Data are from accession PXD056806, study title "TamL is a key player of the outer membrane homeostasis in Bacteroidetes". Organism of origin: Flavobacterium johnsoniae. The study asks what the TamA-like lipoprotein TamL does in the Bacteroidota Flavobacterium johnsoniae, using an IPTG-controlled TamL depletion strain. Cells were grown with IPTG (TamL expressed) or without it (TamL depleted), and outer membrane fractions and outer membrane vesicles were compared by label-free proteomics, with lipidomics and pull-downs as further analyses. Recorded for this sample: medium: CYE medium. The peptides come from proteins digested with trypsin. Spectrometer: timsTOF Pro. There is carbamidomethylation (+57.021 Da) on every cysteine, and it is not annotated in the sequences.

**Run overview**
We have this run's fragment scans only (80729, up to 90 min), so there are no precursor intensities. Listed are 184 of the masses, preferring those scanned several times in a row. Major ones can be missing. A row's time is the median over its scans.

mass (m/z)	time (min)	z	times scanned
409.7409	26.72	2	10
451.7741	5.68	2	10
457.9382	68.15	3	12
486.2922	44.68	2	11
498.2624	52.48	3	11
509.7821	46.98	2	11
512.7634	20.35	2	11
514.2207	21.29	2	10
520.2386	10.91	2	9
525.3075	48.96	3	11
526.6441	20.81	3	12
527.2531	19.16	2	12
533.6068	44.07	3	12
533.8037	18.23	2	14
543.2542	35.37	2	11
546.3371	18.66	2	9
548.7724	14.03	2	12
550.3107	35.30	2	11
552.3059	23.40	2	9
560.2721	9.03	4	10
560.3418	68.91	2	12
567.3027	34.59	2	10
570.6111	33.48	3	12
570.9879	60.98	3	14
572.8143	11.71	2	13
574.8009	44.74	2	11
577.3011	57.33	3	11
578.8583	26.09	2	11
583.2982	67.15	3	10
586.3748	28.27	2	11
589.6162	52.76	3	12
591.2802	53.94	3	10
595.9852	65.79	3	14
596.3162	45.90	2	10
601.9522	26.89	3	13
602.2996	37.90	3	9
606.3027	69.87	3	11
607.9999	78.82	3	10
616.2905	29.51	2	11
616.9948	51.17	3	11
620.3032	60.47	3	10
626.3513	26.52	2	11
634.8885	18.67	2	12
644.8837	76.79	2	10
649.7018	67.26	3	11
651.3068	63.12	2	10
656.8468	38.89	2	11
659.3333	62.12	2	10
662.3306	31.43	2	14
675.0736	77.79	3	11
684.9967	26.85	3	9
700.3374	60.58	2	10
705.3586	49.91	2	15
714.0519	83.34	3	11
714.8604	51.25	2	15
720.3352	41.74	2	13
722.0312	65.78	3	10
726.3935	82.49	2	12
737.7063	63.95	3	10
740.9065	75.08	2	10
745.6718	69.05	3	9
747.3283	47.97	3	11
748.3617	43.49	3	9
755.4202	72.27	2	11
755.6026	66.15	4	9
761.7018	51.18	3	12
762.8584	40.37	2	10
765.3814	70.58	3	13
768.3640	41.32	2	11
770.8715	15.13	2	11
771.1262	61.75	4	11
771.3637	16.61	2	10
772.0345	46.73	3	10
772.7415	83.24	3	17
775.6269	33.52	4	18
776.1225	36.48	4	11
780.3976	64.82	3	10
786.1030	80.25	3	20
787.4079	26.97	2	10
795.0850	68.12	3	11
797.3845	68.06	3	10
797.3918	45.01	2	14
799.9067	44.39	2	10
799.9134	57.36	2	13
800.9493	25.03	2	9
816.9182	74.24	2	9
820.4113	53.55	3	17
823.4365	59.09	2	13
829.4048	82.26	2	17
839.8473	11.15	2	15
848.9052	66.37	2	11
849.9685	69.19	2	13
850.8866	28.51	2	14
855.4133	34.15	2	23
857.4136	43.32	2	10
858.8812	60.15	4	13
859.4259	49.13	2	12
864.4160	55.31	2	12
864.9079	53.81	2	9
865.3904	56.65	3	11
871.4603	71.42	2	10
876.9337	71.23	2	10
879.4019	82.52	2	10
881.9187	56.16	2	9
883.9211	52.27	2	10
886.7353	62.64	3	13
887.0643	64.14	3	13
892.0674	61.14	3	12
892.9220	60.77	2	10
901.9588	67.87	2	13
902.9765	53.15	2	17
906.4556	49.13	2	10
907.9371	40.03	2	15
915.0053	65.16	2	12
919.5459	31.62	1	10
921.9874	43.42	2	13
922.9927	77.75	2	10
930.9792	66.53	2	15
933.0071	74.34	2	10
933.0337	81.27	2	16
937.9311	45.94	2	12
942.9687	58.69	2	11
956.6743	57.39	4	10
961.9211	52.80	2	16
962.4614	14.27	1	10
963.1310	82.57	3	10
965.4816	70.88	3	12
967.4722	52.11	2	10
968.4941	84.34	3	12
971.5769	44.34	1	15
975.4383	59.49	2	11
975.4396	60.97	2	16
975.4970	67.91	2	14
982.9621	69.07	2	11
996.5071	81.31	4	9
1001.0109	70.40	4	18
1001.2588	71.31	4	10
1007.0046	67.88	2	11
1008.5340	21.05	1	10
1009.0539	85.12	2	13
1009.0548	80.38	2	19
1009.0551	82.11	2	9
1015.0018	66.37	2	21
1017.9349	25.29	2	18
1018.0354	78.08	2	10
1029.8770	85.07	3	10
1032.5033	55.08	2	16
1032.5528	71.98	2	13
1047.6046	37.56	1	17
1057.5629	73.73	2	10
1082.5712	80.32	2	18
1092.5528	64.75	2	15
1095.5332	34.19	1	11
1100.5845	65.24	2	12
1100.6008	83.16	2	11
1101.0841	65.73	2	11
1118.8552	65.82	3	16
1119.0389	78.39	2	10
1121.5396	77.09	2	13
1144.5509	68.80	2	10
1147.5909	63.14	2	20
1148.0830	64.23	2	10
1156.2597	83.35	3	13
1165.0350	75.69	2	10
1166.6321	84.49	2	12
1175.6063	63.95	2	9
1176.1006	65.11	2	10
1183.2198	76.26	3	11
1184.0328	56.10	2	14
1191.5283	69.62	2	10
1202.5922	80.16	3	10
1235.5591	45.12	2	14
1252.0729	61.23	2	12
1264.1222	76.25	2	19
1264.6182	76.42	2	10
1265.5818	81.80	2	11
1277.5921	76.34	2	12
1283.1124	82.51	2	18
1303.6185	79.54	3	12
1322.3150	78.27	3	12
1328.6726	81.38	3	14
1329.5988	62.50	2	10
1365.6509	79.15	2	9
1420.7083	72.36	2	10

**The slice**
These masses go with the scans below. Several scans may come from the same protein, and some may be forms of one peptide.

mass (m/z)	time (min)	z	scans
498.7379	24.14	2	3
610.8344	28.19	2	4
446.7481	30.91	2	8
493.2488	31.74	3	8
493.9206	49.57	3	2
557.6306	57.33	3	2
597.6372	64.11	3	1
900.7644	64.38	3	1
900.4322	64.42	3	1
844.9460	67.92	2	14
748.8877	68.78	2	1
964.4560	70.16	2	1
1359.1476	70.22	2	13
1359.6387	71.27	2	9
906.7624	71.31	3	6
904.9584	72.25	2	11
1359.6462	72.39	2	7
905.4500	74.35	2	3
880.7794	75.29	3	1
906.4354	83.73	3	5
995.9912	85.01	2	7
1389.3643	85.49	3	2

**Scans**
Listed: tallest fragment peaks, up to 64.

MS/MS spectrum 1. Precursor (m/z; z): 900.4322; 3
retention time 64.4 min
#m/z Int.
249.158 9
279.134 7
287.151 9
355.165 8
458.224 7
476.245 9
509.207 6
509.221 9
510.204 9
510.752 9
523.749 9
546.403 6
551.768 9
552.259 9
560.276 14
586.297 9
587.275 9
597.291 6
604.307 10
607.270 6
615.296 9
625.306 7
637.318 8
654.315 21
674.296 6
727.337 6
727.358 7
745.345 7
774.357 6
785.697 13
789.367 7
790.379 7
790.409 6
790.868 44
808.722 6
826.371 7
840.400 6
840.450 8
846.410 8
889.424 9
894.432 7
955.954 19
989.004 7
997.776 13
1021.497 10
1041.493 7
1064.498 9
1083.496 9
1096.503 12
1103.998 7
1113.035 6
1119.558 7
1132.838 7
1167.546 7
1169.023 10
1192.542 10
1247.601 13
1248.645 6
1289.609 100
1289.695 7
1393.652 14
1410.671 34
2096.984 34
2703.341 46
Ranking:
#1 LYAQQWTEVQYPQETQYDLT(-h2o)GR: 0.15
#2 LYAQQWTEVQYPQET(-h2o)QYDLTGR: 0.10
#3 LYAQQWTEVQYPQETQYD(-h2o)LTGR: 0.05
#4 something else: 0.70
Peak annotations for the leading candidate: y(9) = 1064.498 | y(10) = 1192.542 | y(11) = 1289.609 | y(13)²⁺ = 790.868 | y(14)²⁺ = 840.400 | b(4) = 476.245 | b(5) = 604.307 | b(6) = 790.379 | b(9) = 1119.558 | b(10) = 1247.601 | b(11) = 1410.671 | y(9)-H2O²⁺ = 523.749 | y(18)-NH3²⁺ = 1103.998 | y(19)-H2O²⁺ = 1167.546 | b(5)-H2O = 586.297 | b(5)-NH3 = 587.275 | b(11)-NH3 = 1393.652 | a(2) = 249.158 | parent-H2O³⁺ = 894.432 | internal-TEVQ = 458.224

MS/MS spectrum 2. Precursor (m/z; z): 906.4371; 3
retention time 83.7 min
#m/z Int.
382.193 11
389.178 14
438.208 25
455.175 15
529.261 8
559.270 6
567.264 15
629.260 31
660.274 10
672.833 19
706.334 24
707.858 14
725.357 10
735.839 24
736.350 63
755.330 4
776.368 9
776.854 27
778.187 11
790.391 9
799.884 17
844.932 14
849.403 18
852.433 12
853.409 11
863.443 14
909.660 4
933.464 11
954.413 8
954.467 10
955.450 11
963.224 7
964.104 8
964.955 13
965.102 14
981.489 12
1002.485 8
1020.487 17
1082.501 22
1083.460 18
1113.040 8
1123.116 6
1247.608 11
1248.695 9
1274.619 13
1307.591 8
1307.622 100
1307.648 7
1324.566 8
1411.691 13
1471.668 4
Ranking:
#1 LYAQQWTEVQYPQETQYDLTGR: 0.90
Peak annotations: y(7) = 852.433 | y(9) = 1082.501 | y(11) = 1307.622 | y(12)²⁺ = 735.839 | y(13)²⁺ = 799.884 | y(14)²⁺ = 849.403 | b(6) = 790.391 | b(8) = 1020.487 | b(10) = 1247.608 | y(16)-H2O²⁺ = 955.450 | b(8)-H2O = 1002.485

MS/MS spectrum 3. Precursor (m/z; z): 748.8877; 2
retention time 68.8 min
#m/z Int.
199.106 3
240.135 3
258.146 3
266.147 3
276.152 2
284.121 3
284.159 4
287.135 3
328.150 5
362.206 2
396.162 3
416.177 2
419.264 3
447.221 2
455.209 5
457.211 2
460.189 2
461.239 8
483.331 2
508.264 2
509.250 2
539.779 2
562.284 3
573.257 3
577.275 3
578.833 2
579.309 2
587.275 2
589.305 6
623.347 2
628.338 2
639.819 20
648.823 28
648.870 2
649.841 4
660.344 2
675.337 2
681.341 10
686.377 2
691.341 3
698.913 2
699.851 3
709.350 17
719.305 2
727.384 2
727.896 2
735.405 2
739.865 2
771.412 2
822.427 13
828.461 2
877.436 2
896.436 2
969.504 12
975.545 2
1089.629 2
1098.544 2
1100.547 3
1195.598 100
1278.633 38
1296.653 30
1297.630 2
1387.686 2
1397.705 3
Ranking:
#1 VTTPEFLFTNAEK: 0.99
Peak annotations: y(2) = 276.152 | y(4) = 461.239 | y(5) = 562.284 | y(6) = 709.350 | y(7) = 822.427 | y(8) = 969.504 | y(9) = 1098.544 | y(10) = 1195.598 | y(11) = 1296.653 | y(11)²⁺ = 648.823 | y(12) = 1397.705 | b(6) = 675.337 | y(2)-H2O = 258.146 | y(6)-H2O = 691.341 | y(10)-H2O²⁺ = 589.305 | y(11)-H2O = 1278.633 | y(11)-H2O²⁺ = 639.819 | b(3)-H2O = 284.159 | internal-TP = 199.106 | internal-TNA = 287.135 | internal-TPE = 328.150 | internal-LFT = 362.206 | internal-TNAE = 416.177

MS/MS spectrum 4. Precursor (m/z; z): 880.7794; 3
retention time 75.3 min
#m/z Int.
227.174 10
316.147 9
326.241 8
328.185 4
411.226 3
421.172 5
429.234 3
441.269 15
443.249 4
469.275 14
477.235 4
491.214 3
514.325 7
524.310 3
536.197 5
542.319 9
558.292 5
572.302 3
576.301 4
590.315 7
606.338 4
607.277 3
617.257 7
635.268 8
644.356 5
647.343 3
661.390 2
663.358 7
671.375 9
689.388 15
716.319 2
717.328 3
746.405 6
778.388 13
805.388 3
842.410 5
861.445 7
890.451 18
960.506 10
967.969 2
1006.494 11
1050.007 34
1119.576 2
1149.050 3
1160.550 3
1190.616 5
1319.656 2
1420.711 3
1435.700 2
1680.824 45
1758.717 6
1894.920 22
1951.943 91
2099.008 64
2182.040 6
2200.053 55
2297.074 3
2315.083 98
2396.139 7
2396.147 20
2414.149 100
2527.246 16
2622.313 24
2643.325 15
Ranking:
#1 ILVDTFGDVPYTEALDIDGHPQPK: 0.99
Peak annotations: y(4) = 469.275 | y(5) = 606.338 | y(6) = 663.358 | y(7) = 778.388 | y(9) = 1006.494 | y(10) = 1119.576 | y(11) = 1190.616 | y(12) = 1319.656 | y(13) = 1420.711 | y(15) = 1680.824 | y(16)²⁺ = 890.451 | y(17) = 1894.920 | y(18) = 1951.943 | y(19) = 2099.008 | y(19)²⁺ = 1050.007 | y(20) = 2200.053 | y(21) = 2315.083 | y(22) = 2414.149 | y(22)³⁺ = 805.388 | y(23) = 2527.246 | b(2) = 227.174 | b(3) = 326.241 | b(4) = 441.269 | b(5) = 542.319 | b(6) = 689.388 | b(7) = 746.405 | b(8) = 861.445 | b(9) = 960.506 | y(18)-NH3²⁺ = 967.969 | y(20)-H2O = 2182.040 | y(21)-H2O = 2297.074 | y(21)-H2O²⁺ = 1149.050 | y(22)-H2O = 2396.139 | b(5)-H2O = 524.310 | b(6)-H2O = 671.375 | a(5) = 514.325 | a(6) = 661.390 | internal-LVD = 328.185 | internal-DTFG = 421.172 | internal-LVDT = 429.234 | internal-PYTE = 491.214

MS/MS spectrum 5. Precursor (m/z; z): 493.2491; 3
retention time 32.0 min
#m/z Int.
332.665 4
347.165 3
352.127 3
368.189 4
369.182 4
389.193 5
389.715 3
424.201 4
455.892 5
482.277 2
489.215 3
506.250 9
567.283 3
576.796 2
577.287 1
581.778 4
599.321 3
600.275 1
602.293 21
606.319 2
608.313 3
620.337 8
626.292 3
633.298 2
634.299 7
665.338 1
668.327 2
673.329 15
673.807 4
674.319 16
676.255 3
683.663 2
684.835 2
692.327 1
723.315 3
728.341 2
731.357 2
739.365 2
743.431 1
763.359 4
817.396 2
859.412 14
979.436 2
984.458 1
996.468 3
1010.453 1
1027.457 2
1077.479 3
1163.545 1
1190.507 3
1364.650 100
Ranking:
#1 IPDRHWATYYR: 0.99
Peak annotations: y(4) = 602.293 | y(5) = 673.329 | y(6) = 859.412 | y(7) = 996.468 | y(8)²⁺ = 576.796 | y(9)²⁺ = 634.299 | y(10) = 1364.650 | b(4) = 482.277 | y(7)-NH3 = 979.436 | y(10)-NH3²⁺ = 674.319 | parent²⁺ = 739.365 | internal-PDRH = 506.250 | internal-PDRHW = 692.327 | internal-PDRHWA = 763.359

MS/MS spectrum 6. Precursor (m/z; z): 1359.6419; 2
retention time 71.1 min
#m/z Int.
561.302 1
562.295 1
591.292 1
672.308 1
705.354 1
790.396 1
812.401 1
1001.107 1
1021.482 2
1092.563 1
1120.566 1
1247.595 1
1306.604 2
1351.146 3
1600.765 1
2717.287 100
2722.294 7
Ranking:
#1 LYAQQWTEVQYPQETQYDLTGR with an M+1 precursor: 0.45
#2 LYAQQWTEVQYPQ(deam)ETQYDLTGR: 0.05
#3 LYAQQWTEVQYPQETQ(deam)YDLTGR: 0.05
#4 something else: 0.45
Peak annotations for the leading candidate: y(5) = 561.302 | b(6) = 790.396 | b(10) = 1247.595 | parent = 2717.287

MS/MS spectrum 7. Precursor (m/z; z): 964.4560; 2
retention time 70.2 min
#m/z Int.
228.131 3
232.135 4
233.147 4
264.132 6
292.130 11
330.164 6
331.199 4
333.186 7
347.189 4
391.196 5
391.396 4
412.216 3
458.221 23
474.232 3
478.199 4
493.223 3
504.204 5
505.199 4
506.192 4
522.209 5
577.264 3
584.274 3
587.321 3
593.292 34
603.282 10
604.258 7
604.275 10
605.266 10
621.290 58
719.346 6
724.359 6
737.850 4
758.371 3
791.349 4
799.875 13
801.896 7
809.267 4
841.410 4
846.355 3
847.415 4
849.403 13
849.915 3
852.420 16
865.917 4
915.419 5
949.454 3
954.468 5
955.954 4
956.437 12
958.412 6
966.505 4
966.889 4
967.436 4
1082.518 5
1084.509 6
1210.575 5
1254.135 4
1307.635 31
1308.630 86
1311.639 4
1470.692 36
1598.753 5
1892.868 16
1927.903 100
Against scan 2, the neutral mass is about 789.39 Da lighter. Shared peaks include that scan's y(7), y(9), y(11), y(13)²⁺ and y(14)²⁺. Moved by the same mass: that scan's b(10) to 458.221 (b(4) here).
Ranking:
#1 TEVQYPQETQYDLTGR: 0.99
Peak annotations: y(3) = 333.186 | y(6) = 724.359 | y(7) = 852.420 | y(9) = 1082.518 | y(10) = 1210.575 | y(11) = 1307.635 | y(12) = 1470.692 | y(13) = 1598.753 | y(13)²⁺ = 799.875 | y(14)²⁺ = 849.403 | b(3) = 330.164 | b(4) = 458.221 | b(5) = 621.290 | y(13)-NH3²⁺ = 791.349 | b(5)-H2O = 603.282 | b(5)-NH3 = 604.258 | b(8)-NH3 = 958.412 | a(5) = 593.292 | parent-NH3²⁺ = 955.954 | parent = 1927.903 | internal-VQY = 391.196

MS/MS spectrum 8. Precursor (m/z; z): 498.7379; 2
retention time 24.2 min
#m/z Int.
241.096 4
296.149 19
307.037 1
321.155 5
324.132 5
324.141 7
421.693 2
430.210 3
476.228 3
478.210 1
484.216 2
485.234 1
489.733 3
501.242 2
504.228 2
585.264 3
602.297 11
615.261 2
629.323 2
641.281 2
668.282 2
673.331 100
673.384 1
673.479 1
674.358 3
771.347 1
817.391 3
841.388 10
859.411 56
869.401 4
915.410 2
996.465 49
Compared with scan 5, the neutral mass is about 481.26 Da lighter. The peaks in common include that scan's y(4), y(5) and y(6).
Ranking:
#1 HWATYYR: 0.99
Peak annotations: y(3) = 501.242 | y(4) = 602.297 | y(5) = 673.331 | y(6) = 859.411 | y(6)²⁺ = 430.210 | b(2) = 324.141 | y(2)-NH3 = 321.155 | y(3)-NH3 = 484.216 | y(4)-NH3 = 585.264 | y(6)-H2O = 841.388 | y(6)-NH3²⁺ = 421.693 | b(5)-H2O = 641.281 | a(2) = 296.149 | parent-H2O²⁺ = 489.733 | parent = 996.465

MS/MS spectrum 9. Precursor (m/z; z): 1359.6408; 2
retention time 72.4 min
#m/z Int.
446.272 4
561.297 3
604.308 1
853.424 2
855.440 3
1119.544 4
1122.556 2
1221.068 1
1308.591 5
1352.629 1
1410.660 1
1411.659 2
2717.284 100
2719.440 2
Ranking:
#1 LYAQQWTEVQYPQETQYDLTGR with an M+1 precursor: 0.35
#2 LYAQQWTEVQYPQ(deam)ETQYDLTGR: 0.25
#3 LYAQQWTEVQYPQETQ(deam)YDLTGR: 0.25
#4 something else: 0.15
Peak annotations for the leading candidate: y(4) = 446.272 | y(5) = 561.297 | y(20)²⁺ = 1221.068 | b(5) = 604.308 | b(9) = 1119.544 | b(11) = 1410.660 | parent = 2717.284 | b(11) iso1 = 1411.659

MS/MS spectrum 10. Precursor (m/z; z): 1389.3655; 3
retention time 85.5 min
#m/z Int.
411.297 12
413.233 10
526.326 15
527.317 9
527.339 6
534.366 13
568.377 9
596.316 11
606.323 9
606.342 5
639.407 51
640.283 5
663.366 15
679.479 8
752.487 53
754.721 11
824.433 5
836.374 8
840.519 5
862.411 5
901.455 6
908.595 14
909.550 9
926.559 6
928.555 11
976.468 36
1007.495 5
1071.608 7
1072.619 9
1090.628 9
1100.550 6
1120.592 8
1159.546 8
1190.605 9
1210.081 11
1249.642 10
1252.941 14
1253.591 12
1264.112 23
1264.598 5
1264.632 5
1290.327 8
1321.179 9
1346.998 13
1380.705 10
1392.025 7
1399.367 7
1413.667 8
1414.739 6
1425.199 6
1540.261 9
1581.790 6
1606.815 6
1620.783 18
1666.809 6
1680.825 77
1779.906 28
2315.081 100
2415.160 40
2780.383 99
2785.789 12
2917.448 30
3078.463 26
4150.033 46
Against scan 4, the neutral mass is about 1525.76 Da heavier. Recurring here: that scan's y(5), y(6), y(11), y(15) and y(21).
Ranking:
#1 IAIIDILSSYCYNILVDTFGDVPYTEALDIDGHPQPK: 0.90
Peak annotations: y(5) = 606.342 | y(6) = 663.366 | y(11) = 1190.605 | y(15) = 1680.825 | y(16) = 1779.906 | y(18)²⁺ = 976.468 | y(20)²⁺ = 1100.550 | y(21) = 2315.081 | y(23)²⁺ = 1264.112 | y(26) = 2917.448 | y(28)²⁺ = 1620.783 | b(4) = 411.297 | b(5) = 526.326 | b(6) = 639.407 | b(7) = 752.487 | b(9) = 926.559 | b(11) = 1249.642 | b(10)-H2O = 1071.608 | b(10)-H2O iso1 = 1072.619

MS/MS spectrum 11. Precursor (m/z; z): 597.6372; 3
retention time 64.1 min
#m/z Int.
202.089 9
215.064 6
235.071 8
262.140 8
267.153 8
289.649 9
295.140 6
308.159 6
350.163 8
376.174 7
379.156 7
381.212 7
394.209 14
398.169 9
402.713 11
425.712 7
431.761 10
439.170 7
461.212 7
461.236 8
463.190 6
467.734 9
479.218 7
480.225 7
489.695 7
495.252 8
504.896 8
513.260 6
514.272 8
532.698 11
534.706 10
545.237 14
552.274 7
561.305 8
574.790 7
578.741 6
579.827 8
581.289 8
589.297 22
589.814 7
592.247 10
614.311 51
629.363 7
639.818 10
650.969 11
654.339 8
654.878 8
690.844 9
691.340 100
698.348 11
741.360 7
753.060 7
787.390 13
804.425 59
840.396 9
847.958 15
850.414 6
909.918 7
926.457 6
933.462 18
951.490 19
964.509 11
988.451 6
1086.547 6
Ranking:
#1 NPTVTTPEFLFT(-h2o)NAEK: 0.35
#2 something else: 0.65
Peak annotations: y(4) = 461.236 | y(6) = 691.340 | y(7) = 804.425 | y(7)²⁺ = 402.713 | y(8) = 951.490 | y(10)²⁺ = 589.297 | y(11)²⁺ = 639.818 | b(5) = 513.260 | b(6) = 614.311 | b(8) = 840.396 | y(7)-NH3 = 787.390 | y(8)-H2O = 933.462 | y(8)-NH3²⁺ = 467.734 | b(3)-H2O = 295.140 | b(4)-H2O = 394.209 | b(5)-H2O = 495.252

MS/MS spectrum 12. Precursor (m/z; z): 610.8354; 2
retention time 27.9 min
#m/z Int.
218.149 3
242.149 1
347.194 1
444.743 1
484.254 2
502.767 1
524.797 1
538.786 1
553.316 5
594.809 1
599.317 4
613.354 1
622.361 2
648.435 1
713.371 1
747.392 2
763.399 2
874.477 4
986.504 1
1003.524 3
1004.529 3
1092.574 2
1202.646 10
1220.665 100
Ranking:
#1 DVLRDFKEAK: 0.90
Peak annotations: y(2) = 218.149 | y(3) = 347.194 | y(5) = 622.361 | y(9)²⁺ = 553.316 | b(5) = 599.317 | b(7) = 874.477 | b(8) = 1003.524 | b(8)-NH3 = 986.504 | parent = 1220.665 | b(8) iso1 = 1004.529

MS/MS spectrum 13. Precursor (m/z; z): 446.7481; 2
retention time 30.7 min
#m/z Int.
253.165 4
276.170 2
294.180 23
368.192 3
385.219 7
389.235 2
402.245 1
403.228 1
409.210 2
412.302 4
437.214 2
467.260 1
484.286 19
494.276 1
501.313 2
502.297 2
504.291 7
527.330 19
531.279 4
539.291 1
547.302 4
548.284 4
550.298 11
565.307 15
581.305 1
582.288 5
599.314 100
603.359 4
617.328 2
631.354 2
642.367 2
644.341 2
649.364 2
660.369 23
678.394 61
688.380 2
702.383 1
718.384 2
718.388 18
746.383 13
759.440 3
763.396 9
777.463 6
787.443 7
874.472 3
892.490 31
Against scan 12, the neutral mass is about 328.17 Da lighter. Shared peaks include that scan's b(5). Shifted by that mass, divided by the ion's charge: that scan's y(5) to 294.180 (y(2) here), y(9)²⁺ to 389.235 (y(6)²⁺ here).
Ranking:
#1 DVLRDFK: 0.99
Peak annotations: y(2) = 294.180 | y(3) = 409.210 | y(4) = 565.307 | y(5) = 678.394 | y(6) = 777.463 | y(6)²⁺ = 389.235 | b(4) = 484.286 | b(5) = 599.314 | b(6) = 746.383 | y(2)-H2O = 276.170 | y(4)-H2O = 547.302 | y(4)-NH3 = 548.284 | b(4)-NH3 = 467.260 | b(5)-H2O = 581.305 | b(5)-NH3 = 582.288 | a(6) = 718.388 | parent = 892.490 | internal-LRD = 385.219

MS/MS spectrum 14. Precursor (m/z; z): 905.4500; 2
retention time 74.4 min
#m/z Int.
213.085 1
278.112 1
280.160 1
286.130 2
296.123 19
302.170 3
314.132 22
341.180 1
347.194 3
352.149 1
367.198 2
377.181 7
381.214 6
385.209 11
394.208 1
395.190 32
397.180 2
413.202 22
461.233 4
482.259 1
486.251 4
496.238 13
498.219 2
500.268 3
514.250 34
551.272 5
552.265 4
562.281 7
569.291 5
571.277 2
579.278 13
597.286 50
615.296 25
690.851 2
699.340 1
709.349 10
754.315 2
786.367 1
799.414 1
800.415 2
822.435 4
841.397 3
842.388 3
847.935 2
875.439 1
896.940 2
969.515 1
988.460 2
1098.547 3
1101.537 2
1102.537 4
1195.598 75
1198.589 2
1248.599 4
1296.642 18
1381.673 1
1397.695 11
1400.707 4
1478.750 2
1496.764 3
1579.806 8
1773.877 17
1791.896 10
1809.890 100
Against scan 3, this peptide measures about 313.12 Da heavier. The peaks in common include scan 3's y(5), y(6), y(7), y(8), y(9), y(10), y(11) and y(12). Shifted by that mass: that scan's b(6) to 988.460 (b(9) here).
Ranking:
#1 N(deam)PTVTTPEFLFTNAEK: 0.99
Peak annotations: y(3) = 347.194 | y(4) = 461.233 | y(5) = 562.281 | y(6) = 709.349 | y(7) = 822.435 | y(8) = 969.515 | y(9) = 1098.547 | y(10) = 1195.598 | y(11) = 1296.642 | y(12) = 1397.695 | y(12)²⁺ = 699.340 | y(13) = 1496.764 | y(14)²⁺ = 799.414 | y(15)²⁺ = 847.935 | b(2) = 213.085 | b(3) = 314.132 | b(4) = 413.202 | b(5) = 514.250 | b(6) = 615.296 | b(8) = 841.397 | b(9) = 988.460 | b(10) = 1101.537 | b(11) = 1248.599 | y(13)-H2O = 1478.750 | y(14)-H2O = 1579.806 | b(3)-H2O = 296.123 | b(4)-H2O = 395.190 | b(5)-H2O = 496.238 | b(6)-H2O = 597.286 | a(4) = 385.209 | parent-NH3²⁺ = 896.940 | parent = 1809.890 | internal-TVT = 302.170 | internal-PTVTT = 500.268

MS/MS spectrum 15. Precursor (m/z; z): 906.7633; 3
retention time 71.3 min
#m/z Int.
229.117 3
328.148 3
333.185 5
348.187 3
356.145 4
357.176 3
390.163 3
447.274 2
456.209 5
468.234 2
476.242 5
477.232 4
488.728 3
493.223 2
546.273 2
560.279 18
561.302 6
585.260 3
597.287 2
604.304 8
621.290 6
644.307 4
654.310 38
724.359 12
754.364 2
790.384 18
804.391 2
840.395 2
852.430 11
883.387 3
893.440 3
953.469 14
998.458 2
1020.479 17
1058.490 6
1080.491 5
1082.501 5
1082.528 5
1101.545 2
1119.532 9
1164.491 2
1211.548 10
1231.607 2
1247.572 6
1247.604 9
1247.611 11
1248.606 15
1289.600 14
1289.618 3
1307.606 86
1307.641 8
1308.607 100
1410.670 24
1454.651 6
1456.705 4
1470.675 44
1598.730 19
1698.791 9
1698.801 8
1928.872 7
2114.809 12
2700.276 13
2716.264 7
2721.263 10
Ranking:
#1 LYAQQWTEVQYPQETQYDLTGR with an M+1 precursor: 0.90
Peak annotations: y(3) = 333.185 | y(5) = 561.302 | y(6) = 724.359 | y(7) = 852.430 | y(8) = 953.469 | y(8)²⁺ = 477.232 | y(9) = 1082.501 | y(11) = 1307.606 | y(11)²⁺ = 654.310 | y(12) = 1470.675 | y(13) = 1598.730 | b(3) = 348.187 | b(4) = 476.242 | b(5) = 604.304 | b(6) = 790.384 | b(8) = 1020.479 | b(9) = 1119.532 | b(10) = 1247.604 | b(11) = 1410.670 | y(8)-H2O²⁺ = 468.234 | y(10)-NH3²⁺ = 597.287 | y(11)-H2O = 1289.618 | y(14)-H2O²⁺ = 840.395 | b(9)-H2O = 1101.545 | internal-EV = 229.117 | internal-EVQ = 357.176 | internal-PQET = 456.209 | internal-YDLT = 493.223 | b(10) iso1 = 1248.606 | y(11) iso1 = 1308.607

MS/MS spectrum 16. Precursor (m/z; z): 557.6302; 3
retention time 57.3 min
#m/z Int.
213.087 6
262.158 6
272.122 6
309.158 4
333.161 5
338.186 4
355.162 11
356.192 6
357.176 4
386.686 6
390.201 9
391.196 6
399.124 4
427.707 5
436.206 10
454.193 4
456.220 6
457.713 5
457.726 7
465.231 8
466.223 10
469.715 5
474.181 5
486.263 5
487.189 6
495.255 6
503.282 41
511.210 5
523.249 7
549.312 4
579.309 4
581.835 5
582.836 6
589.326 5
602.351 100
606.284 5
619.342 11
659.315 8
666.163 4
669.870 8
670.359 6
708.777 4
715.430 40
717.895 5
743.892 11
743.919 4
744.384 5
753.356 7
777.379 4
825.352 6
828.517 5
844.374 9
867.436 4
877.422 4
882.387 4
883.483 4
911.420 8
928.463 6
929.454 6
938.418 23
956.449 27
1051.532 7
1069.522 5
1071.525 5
Ranking:
#1 ANFTGT(-h2o)PDGLIVIENK: 0.65
#2 ANFT(-h2o)GTPDGLIVIENK: 0.20
#3 something else: 0.15
Peak annotations for the leading candidate: y(3) = 390.201 | y(4) = 503.282 | y(5) = 602.351 | y(6) = 715.430 | y(7) = 828.517 | y(10)²⁺ = 549.312 | y(12)²⁺ = 619.342 | y(13)²⁺ = 669.870 | b(10) = 956.449 | b(11) = 1069.522 | y(11)-H2O²⁺ = 581.835 | b(9)-H2O = 825.352 | b(11)-H2O = 1051.532 | internal-PD = 213.087 | internal-IEN = 357.176

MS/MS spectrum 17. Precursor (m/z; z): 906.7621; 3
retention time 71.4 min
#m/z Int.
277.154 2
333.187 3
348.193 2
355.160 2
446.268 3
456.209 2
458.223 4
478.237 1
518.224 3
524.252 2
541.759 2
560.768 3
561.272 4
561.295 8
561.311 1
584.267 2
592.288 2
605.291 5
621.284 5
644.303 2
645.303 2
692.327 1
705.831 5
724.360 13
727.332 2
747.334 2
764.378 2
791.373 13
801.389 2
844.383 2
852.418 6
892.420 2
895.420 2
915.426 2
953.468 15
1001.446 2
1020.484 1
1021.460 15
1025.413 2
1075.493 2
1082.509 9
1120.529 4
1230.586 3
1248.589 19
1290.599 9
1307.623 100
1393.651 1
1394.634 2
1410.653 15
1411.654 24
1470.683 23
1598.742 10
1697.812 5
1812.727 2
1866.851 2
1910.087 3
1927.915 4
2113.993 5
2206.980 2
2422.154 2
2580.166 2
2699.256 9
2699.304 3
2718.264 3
Relative to scan 2, the neutral mass is about 0.97 Da heavier. Shared peaks include that scan's y(7), y(9) and y(11). Moved by the same mass: that scan's b(6) to 791.373, b(8) to 1021.460, b(10) to 1248.589.
Ranking:
#1 LYAQ(deam)QWTEVQYPQETQYDLTGR: 0.55
#2 LYAQQ(deam)WTEVQYPQETQYDLTGR: 0.45
Peak annotations for the leading candidate: y(3) = 333.187 | y(4) = 446.268 | y(5) = 561.295 | y(6) = 724.360 | y(7) = 852.418 | y(8) = 953.468 | y(9) = 1082.509 | y(9)²⁺ = 541.759 | y(11) = 1307.623 | y(12) = 1470.683 | y(13) = 1598.742 | y(14) = 1697.812 | y(16) = 1927.915 | y(17) = 2113.993 | b(2) = 277.154 | b(3) = 348.193 | b(5) = 605.291 | b(6) = 791.373 | b(7) = 892.420 | b(8) = 1021.460 | b(9) = 1120.529 | b(10) = 1248.589 | b(11) = 1411.654 | b(15) = 1866.851 | y(11)-NH3 = 1290.599 | y(11)-H2O²⁺ = 645.303 | y(12)-NH3²⁺ = 727.332 | b(10)-H2O = 1230.586 | b(11)-H2O = 1393.651 | b(11)-NH3 = 1394.634 | parent = 2718.264 | internal-PQE = 355.160 | internal-PQET = 456.209 | internal-TEVQ = 458.223 | internal-YPQE = 518.224 | internal-PQETQ = 584.267 | internal-PQETQY = 747.334

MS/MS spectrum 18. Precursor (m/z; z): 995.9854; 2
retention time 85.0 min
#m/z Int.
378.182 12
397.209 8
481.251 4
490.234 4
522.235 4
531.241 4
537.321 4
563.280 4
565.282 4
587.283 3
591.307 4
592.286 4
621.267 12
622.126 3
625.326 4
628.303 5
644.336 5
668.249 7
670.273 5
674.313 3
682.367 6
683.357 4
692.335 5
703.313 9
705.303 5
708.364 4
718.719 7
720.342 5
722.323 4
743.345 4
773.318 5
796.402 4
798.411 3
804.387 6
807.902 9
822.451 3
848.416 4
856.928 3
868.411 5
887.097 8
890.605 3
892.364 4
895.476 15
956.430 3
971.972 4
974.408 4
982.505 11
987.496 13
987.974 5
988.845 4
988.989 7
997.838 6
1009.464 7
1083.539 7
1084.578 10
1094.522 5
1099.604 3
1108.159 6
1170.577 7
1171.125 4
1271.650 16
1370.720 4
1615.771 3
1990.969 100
Ranking:
#1 FMVDQVTSTSVNFNVFR: 0.99
Peak annotations: y(5) = 682.367 | y(6) = 796.402 | y(7) = 895.476 | y(8) = 982.505 | y(9) = 1083.539 | y(10) = 1170.577 | y(11) = 1271.650 | y(12) = 1370.720 | y(15)²⁺ = 856.928 | b(3) = 378.182 | b(5) = 621.267 | b(6) = 720.342 | b(9) = 1009.464 | y(15)-NH3²⁺ = 848.416 | b(6)-NH3 = 703.313 | a(6) = 692.335 | parent = 1990.969

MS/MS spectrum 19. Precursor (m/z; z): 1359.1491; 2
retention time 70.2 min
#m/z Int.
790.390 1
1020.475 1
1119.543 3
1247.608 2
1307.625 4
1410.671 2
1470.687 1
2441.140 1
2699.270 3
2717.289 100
Same neutral mass as scan 2, in a different charge state, but 14 min earlier. The peaks in common include that scan's b(6), b(8), b(10) and y(11).
Ranking:
#1 LYAQQWTEVQYPQETQYDLTGR: 0.90
Peak annotations: y(11) = 1307.625 | y(12) = 1470.687 | y(20) = 2441.140 | b(6) = 790.390 | b(8) = 1020.475 | b(9) = 1119.543 | b(10) = 1247.608 | b(11) = 1410.671 | parent = 2717.289

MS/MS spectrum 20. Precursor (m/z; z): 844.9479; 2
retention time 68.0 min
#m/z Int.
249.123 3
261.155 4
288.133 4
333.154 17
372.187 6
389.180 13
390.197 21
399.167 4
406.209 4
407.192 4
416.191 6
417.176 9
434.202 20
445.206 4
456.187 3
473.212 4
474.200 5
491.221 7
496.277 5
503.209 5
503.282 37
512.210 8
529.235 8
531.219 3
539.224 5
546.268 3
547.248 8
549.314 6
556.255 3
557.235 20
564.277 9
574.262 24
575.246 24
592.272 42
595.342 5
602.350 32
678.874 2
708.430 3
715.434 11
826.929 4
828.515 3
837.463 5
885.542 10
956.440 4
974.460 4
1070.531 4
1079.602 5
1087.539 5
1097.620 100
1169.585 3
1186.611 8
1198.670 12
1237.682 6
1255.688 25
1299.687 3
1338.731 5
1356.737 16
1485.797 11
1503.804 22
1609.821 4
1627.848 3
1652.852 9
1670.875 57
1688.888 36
Ranking:
#1 ANFTGTPDGLIVIENK: 0.99
Peak annotations: y(2) = 261.155 | y(3) = 390.197 | y(4) = 503.282 | y(5) = 602.350 | y(6) = 715.434 | y(7) = 828.515 | y(8) = 885.542 | y(10) = 1097.620 | y(10)²⁺ = 549.314 | y(11) = 1198.670 | y(12) = 1255.688 | y(13) = 1356.737 | y(13)²⁺ = 678.874 | y(14) = 1503.804 | b(3) = 333.154 | b(4) = 434.202 | b(5) = 491.221 | b(6) = 592.272 | b(10) = 974.460 | b(11) = 1087.539 | b(12) = 1186.611 | b(13) = 1299.687 | y(3)-H2O = 372.187 | y(10)-H2O = 1079.602 | y(12)-H2O = 1237.682 | y(13)-H2O = 1338.731 | y(14)-H2O = 1485.797 | b(4)-H2O = 416.191 | b(4)-NH3 = 417.176 | b(5)-H2O = 473.212 | b(5)-NH3 = 474.200 | b(6)-H2O = 574.262 | b(6)-NH3 = 575.246 | b(10)-H2O = 956.440 | b(11)-NH3 = 1070.531 | b(12)-NH3 = 1169.585 | a(4) = 406.209 | a(6) = 564.277 | parent = 1688.888 | internal-FT = 249.123 | internal-FTGT = 407.192 | internal-PDGLI = 496.277 | internal-PDGLIV = 595.342

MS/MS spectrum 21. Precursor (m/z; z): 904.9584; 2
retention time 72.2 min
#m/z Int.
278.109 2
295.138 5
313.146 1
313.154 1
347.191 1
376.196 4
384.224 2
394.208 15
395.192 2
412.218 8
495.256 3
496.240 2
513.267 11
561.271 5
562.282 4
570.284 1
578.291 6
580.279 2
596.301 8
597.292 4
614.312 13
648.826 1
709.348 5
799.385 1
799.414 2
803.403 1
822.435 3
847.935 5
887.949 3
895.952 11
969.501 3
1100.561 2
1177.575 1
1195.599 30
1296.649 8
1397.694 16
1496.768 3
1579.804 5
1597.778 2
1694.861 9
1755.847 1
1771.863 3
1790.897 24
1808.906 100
Against scan 14, this peptide measures about 0.98 Da lighter. Recurring here: that scan's y(7), y(8), y(10), y(11), y(12), y(13), y(14)²⁺ and y(15)²⁺. Shifted by that mass: that scan's b(3) to 313.154, b(4) to 412.218, b(5) to 513.267, b(6) to 614.312, b(10) to 1100.561.
Ranking:
#1 NPTVTTPEFLFTNAEK: 0.99
Peak annotations: y(3) = 347.191 | y(5) = 562.282 | y(6) = 709.348 | y(7) = 822.435 | y(8) = 969.501 | y(10) = 1195.599 | y(11) = 1296.649 | y(11)²⁺ = 648.826 | y(12) = 1397.694 | y(13) = 1496.768 | y(14)²⁺ = 799.414 | y(15) = 1694.861 | y(15)²⁺ = 847.935 | b(3) = 313.154 | b(4) = 412.218 | b(5) = 513.267 | b(6) = 614.312 | b(10) = 1100.561 | y(10)-H2O = 1177.575 | y(14)-H2O = 1579.804 | b(3)-H2O = 295.138 | b(4)-H2O = 394.208 | b(4)-NH3 = 395.192 | b(5)-H2O = 495.256 | b(5)-NH3 = 496.240 | b(6)-H2O = 596.301 | b(6)-NH3 = 597.292 | a(4) = 384.224 | parent-H2O²⁺ = 895.952 | parent = 1808.906

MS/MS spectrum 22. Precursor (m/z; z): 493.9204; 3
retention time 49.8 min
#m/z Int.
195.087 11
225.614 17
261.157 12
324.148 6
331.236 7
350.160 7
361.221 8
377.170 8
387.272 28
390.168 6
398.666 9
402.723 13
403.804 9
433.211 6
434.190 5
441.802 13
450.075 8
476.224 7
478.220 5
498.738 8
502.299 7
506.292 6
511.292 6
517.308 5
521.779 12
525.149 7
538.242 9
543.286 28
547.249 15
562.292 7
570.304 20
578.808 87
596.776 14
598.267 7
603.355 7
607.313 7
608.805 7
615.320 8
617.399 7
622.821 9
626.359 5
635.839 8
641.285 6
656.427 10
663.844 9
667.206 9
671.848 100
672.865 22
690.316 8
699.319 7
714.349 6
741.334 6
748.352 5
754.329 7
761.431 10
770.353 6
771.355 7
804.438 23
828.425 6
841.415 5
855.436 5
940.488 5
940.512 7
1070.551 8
Ranking:
#1 HWATYYRDVLR: 0.99
Peak annotations: y(3) = 387.272 | y(4) = 502.299 | y(8)²⁺ = 543.286 | y(9)²⁺ = 578.808 | y(10)²⁺ = 671.848 | b(2) = 324.148 | b(8)²⁺ = 547.249 | b(9)²⁺ = 596.776 | y(6)-NH3 = 804.438 | y(6)-NH3²⁺ = 402.723 | y(9)-NH3²⁺ = 570.304 | b(3)-H2O = 377.170 | b(4)-H2O = 478.220 | b(5)-H2O = 641.285 | b(8)-H2O²⁺ = 538.242

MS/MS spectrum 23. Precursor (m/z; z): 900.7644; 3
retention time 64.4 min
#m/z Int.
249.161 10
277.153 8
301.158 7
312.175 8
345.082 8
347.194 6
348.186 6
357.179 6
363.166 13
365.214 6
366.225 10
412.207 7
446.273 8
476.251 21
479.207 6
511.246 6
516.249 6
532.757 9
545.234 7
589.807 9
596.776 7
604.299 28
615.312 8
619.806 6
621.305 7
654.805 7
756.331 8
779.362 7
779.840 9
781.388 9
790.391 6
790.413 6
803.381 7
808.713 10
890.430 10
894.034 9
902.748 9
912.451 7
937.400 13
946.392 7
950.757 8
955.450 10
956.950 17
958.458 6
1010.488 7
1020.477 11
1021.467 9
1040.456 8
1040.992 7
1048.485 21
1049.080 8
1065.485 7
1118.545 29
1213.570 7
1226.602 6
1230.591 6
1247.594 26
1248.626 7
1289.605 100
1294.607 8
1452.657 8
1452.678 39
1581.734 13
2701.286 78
Ranking:
#1 LYAQQWTEVQYPQETQ(-nh3)YDLTGR: 0.30
#2 something else: 0.70
Peak annotations: y(4) = 446.273 | y(9) = 1065.485 | y(13) = 1581.734 | y(20)³⁺ = 808.713 | b(2) = 277.153 | b(3) = 348.186 | b(4) = 476.251 | b(5) = 604.299 | b(6) = 790.391 | b(8) = 1020.477 | b(10) = 1247.594 | y(17)-NH3²⁺ = 1040.456 | b(10)-NH3 = 1230.591 | a(2) = 249.161 | internal-EVQ = 357.179 | internal-YAQ = 363.166 | internal-QWTE = 545.234

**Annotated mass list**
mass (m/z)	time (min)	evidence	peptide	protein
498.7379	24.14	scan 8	HWATYYR	RagB/SusD domain protein (A5FMX2)
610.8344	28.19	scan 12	DVLRDFKEAK	RagB/SusD domain protein (A5FMX2)
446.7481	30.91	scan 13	DVLRDFK	RagB/SusD domain protein (A5FMX2)
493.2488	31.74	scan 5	IPDRHWATYYR	RagB/SusD domain protein (A5FMX2)
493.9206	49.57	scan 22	HWATYYRDVLR	RagB/SusD domain protein (A5FMX2)
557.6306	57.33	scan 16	ANFTGT(-h2o)PDGLIVIENK (site uncertain)	RagB/SusD domain protein (A5FMX2)
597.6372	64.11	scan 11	NPTVTTPEFLFT(-h2o)NAEK (only a guess)	RagB/SusD domain protein (A5FMX2), if the peptide is right
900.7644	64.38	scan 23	LYAQQWTEVQYPQETQ(-nh3)YDLTGR (only a guess)	RagB/SusD domain protein (A5FMX2), if the peptide is right
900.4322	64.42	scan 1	LYAQQWTEVQYPQETQYDLT(-h2o)GR (only a guess)	RagB/SusD domain protein (A5FMX2), if the peptide is right
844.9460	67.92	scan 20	ANFTGTPDGLIVIENK	RagB/SusD domain protein (A5FMX2)
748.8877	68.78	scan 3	VTTPEFLFTNAEK	RagB/SusD domain protein (A5FMX2)
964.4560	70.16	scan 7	TEVQYPQETQYDLTGR	RagB/SusD domain protein (A5FMX2)
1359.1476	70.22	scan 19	LYAQQWTEVQYPQETQYDLTGR	RagB/SusD domain protein (A5FMX2)
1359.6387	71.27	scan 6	LYAQQWTEVQYPQETQYDLTGR with an M+1 precursor (only a guess)	RagB/SusD domain protein (A5FMX2), if the peptide is right
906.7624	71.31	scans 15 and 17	LYAQQWTEVQYPQETQYDLTGR with an M+1 precursor	RagB/SusD domain protein (A5FMX2)
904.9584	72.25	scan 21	NPTVTTPEFLFTNAEK	RagB/SusD domain protein (A5FMX2)
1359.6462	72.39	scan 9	LYAQQWTEVQYPQETQYDLTGR with an M+1 precursor (modification uncertain)	RagB/SusD domain protein (A5FMX2)
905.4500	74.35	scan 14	N(deam)PTVTTPEFLFTNAEK	RagB/SusD domain protein (A5FMX2)
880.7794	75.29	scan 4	ILVDTFGDVPYTEALDIDGHPQPK	RagB/SusD domain protein (A5FMX2)
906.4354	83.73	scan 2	LYAQQWTEVQYPQETQYDLTGR	RagB/SusD domain protein (A5FMX2)
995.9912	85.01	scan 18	FMVDQVTSTSVNFNVFR	RagB/SusD domain protein (A5FMX2)
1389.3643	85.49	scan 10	IAIIDILSSYCYNILVDTFGDVPYTEALDIDGHPQPK	RagB/SusD domain protein (A5FMX2)

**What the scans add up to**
- Scans 2, 3, 4, 5, 7, 8, 9, 10, 12, 13, 14, 15, 16, 17, 18, 19, 20, 21 and 22: 13 peptides of RagB/SusD domain protein (Fjoh_0404, A5FMX2). These scans cover residues 31-85, 87-107 and 115-167 of its 488 residues. Scans 1, 6, 11 and 23 may belong here too.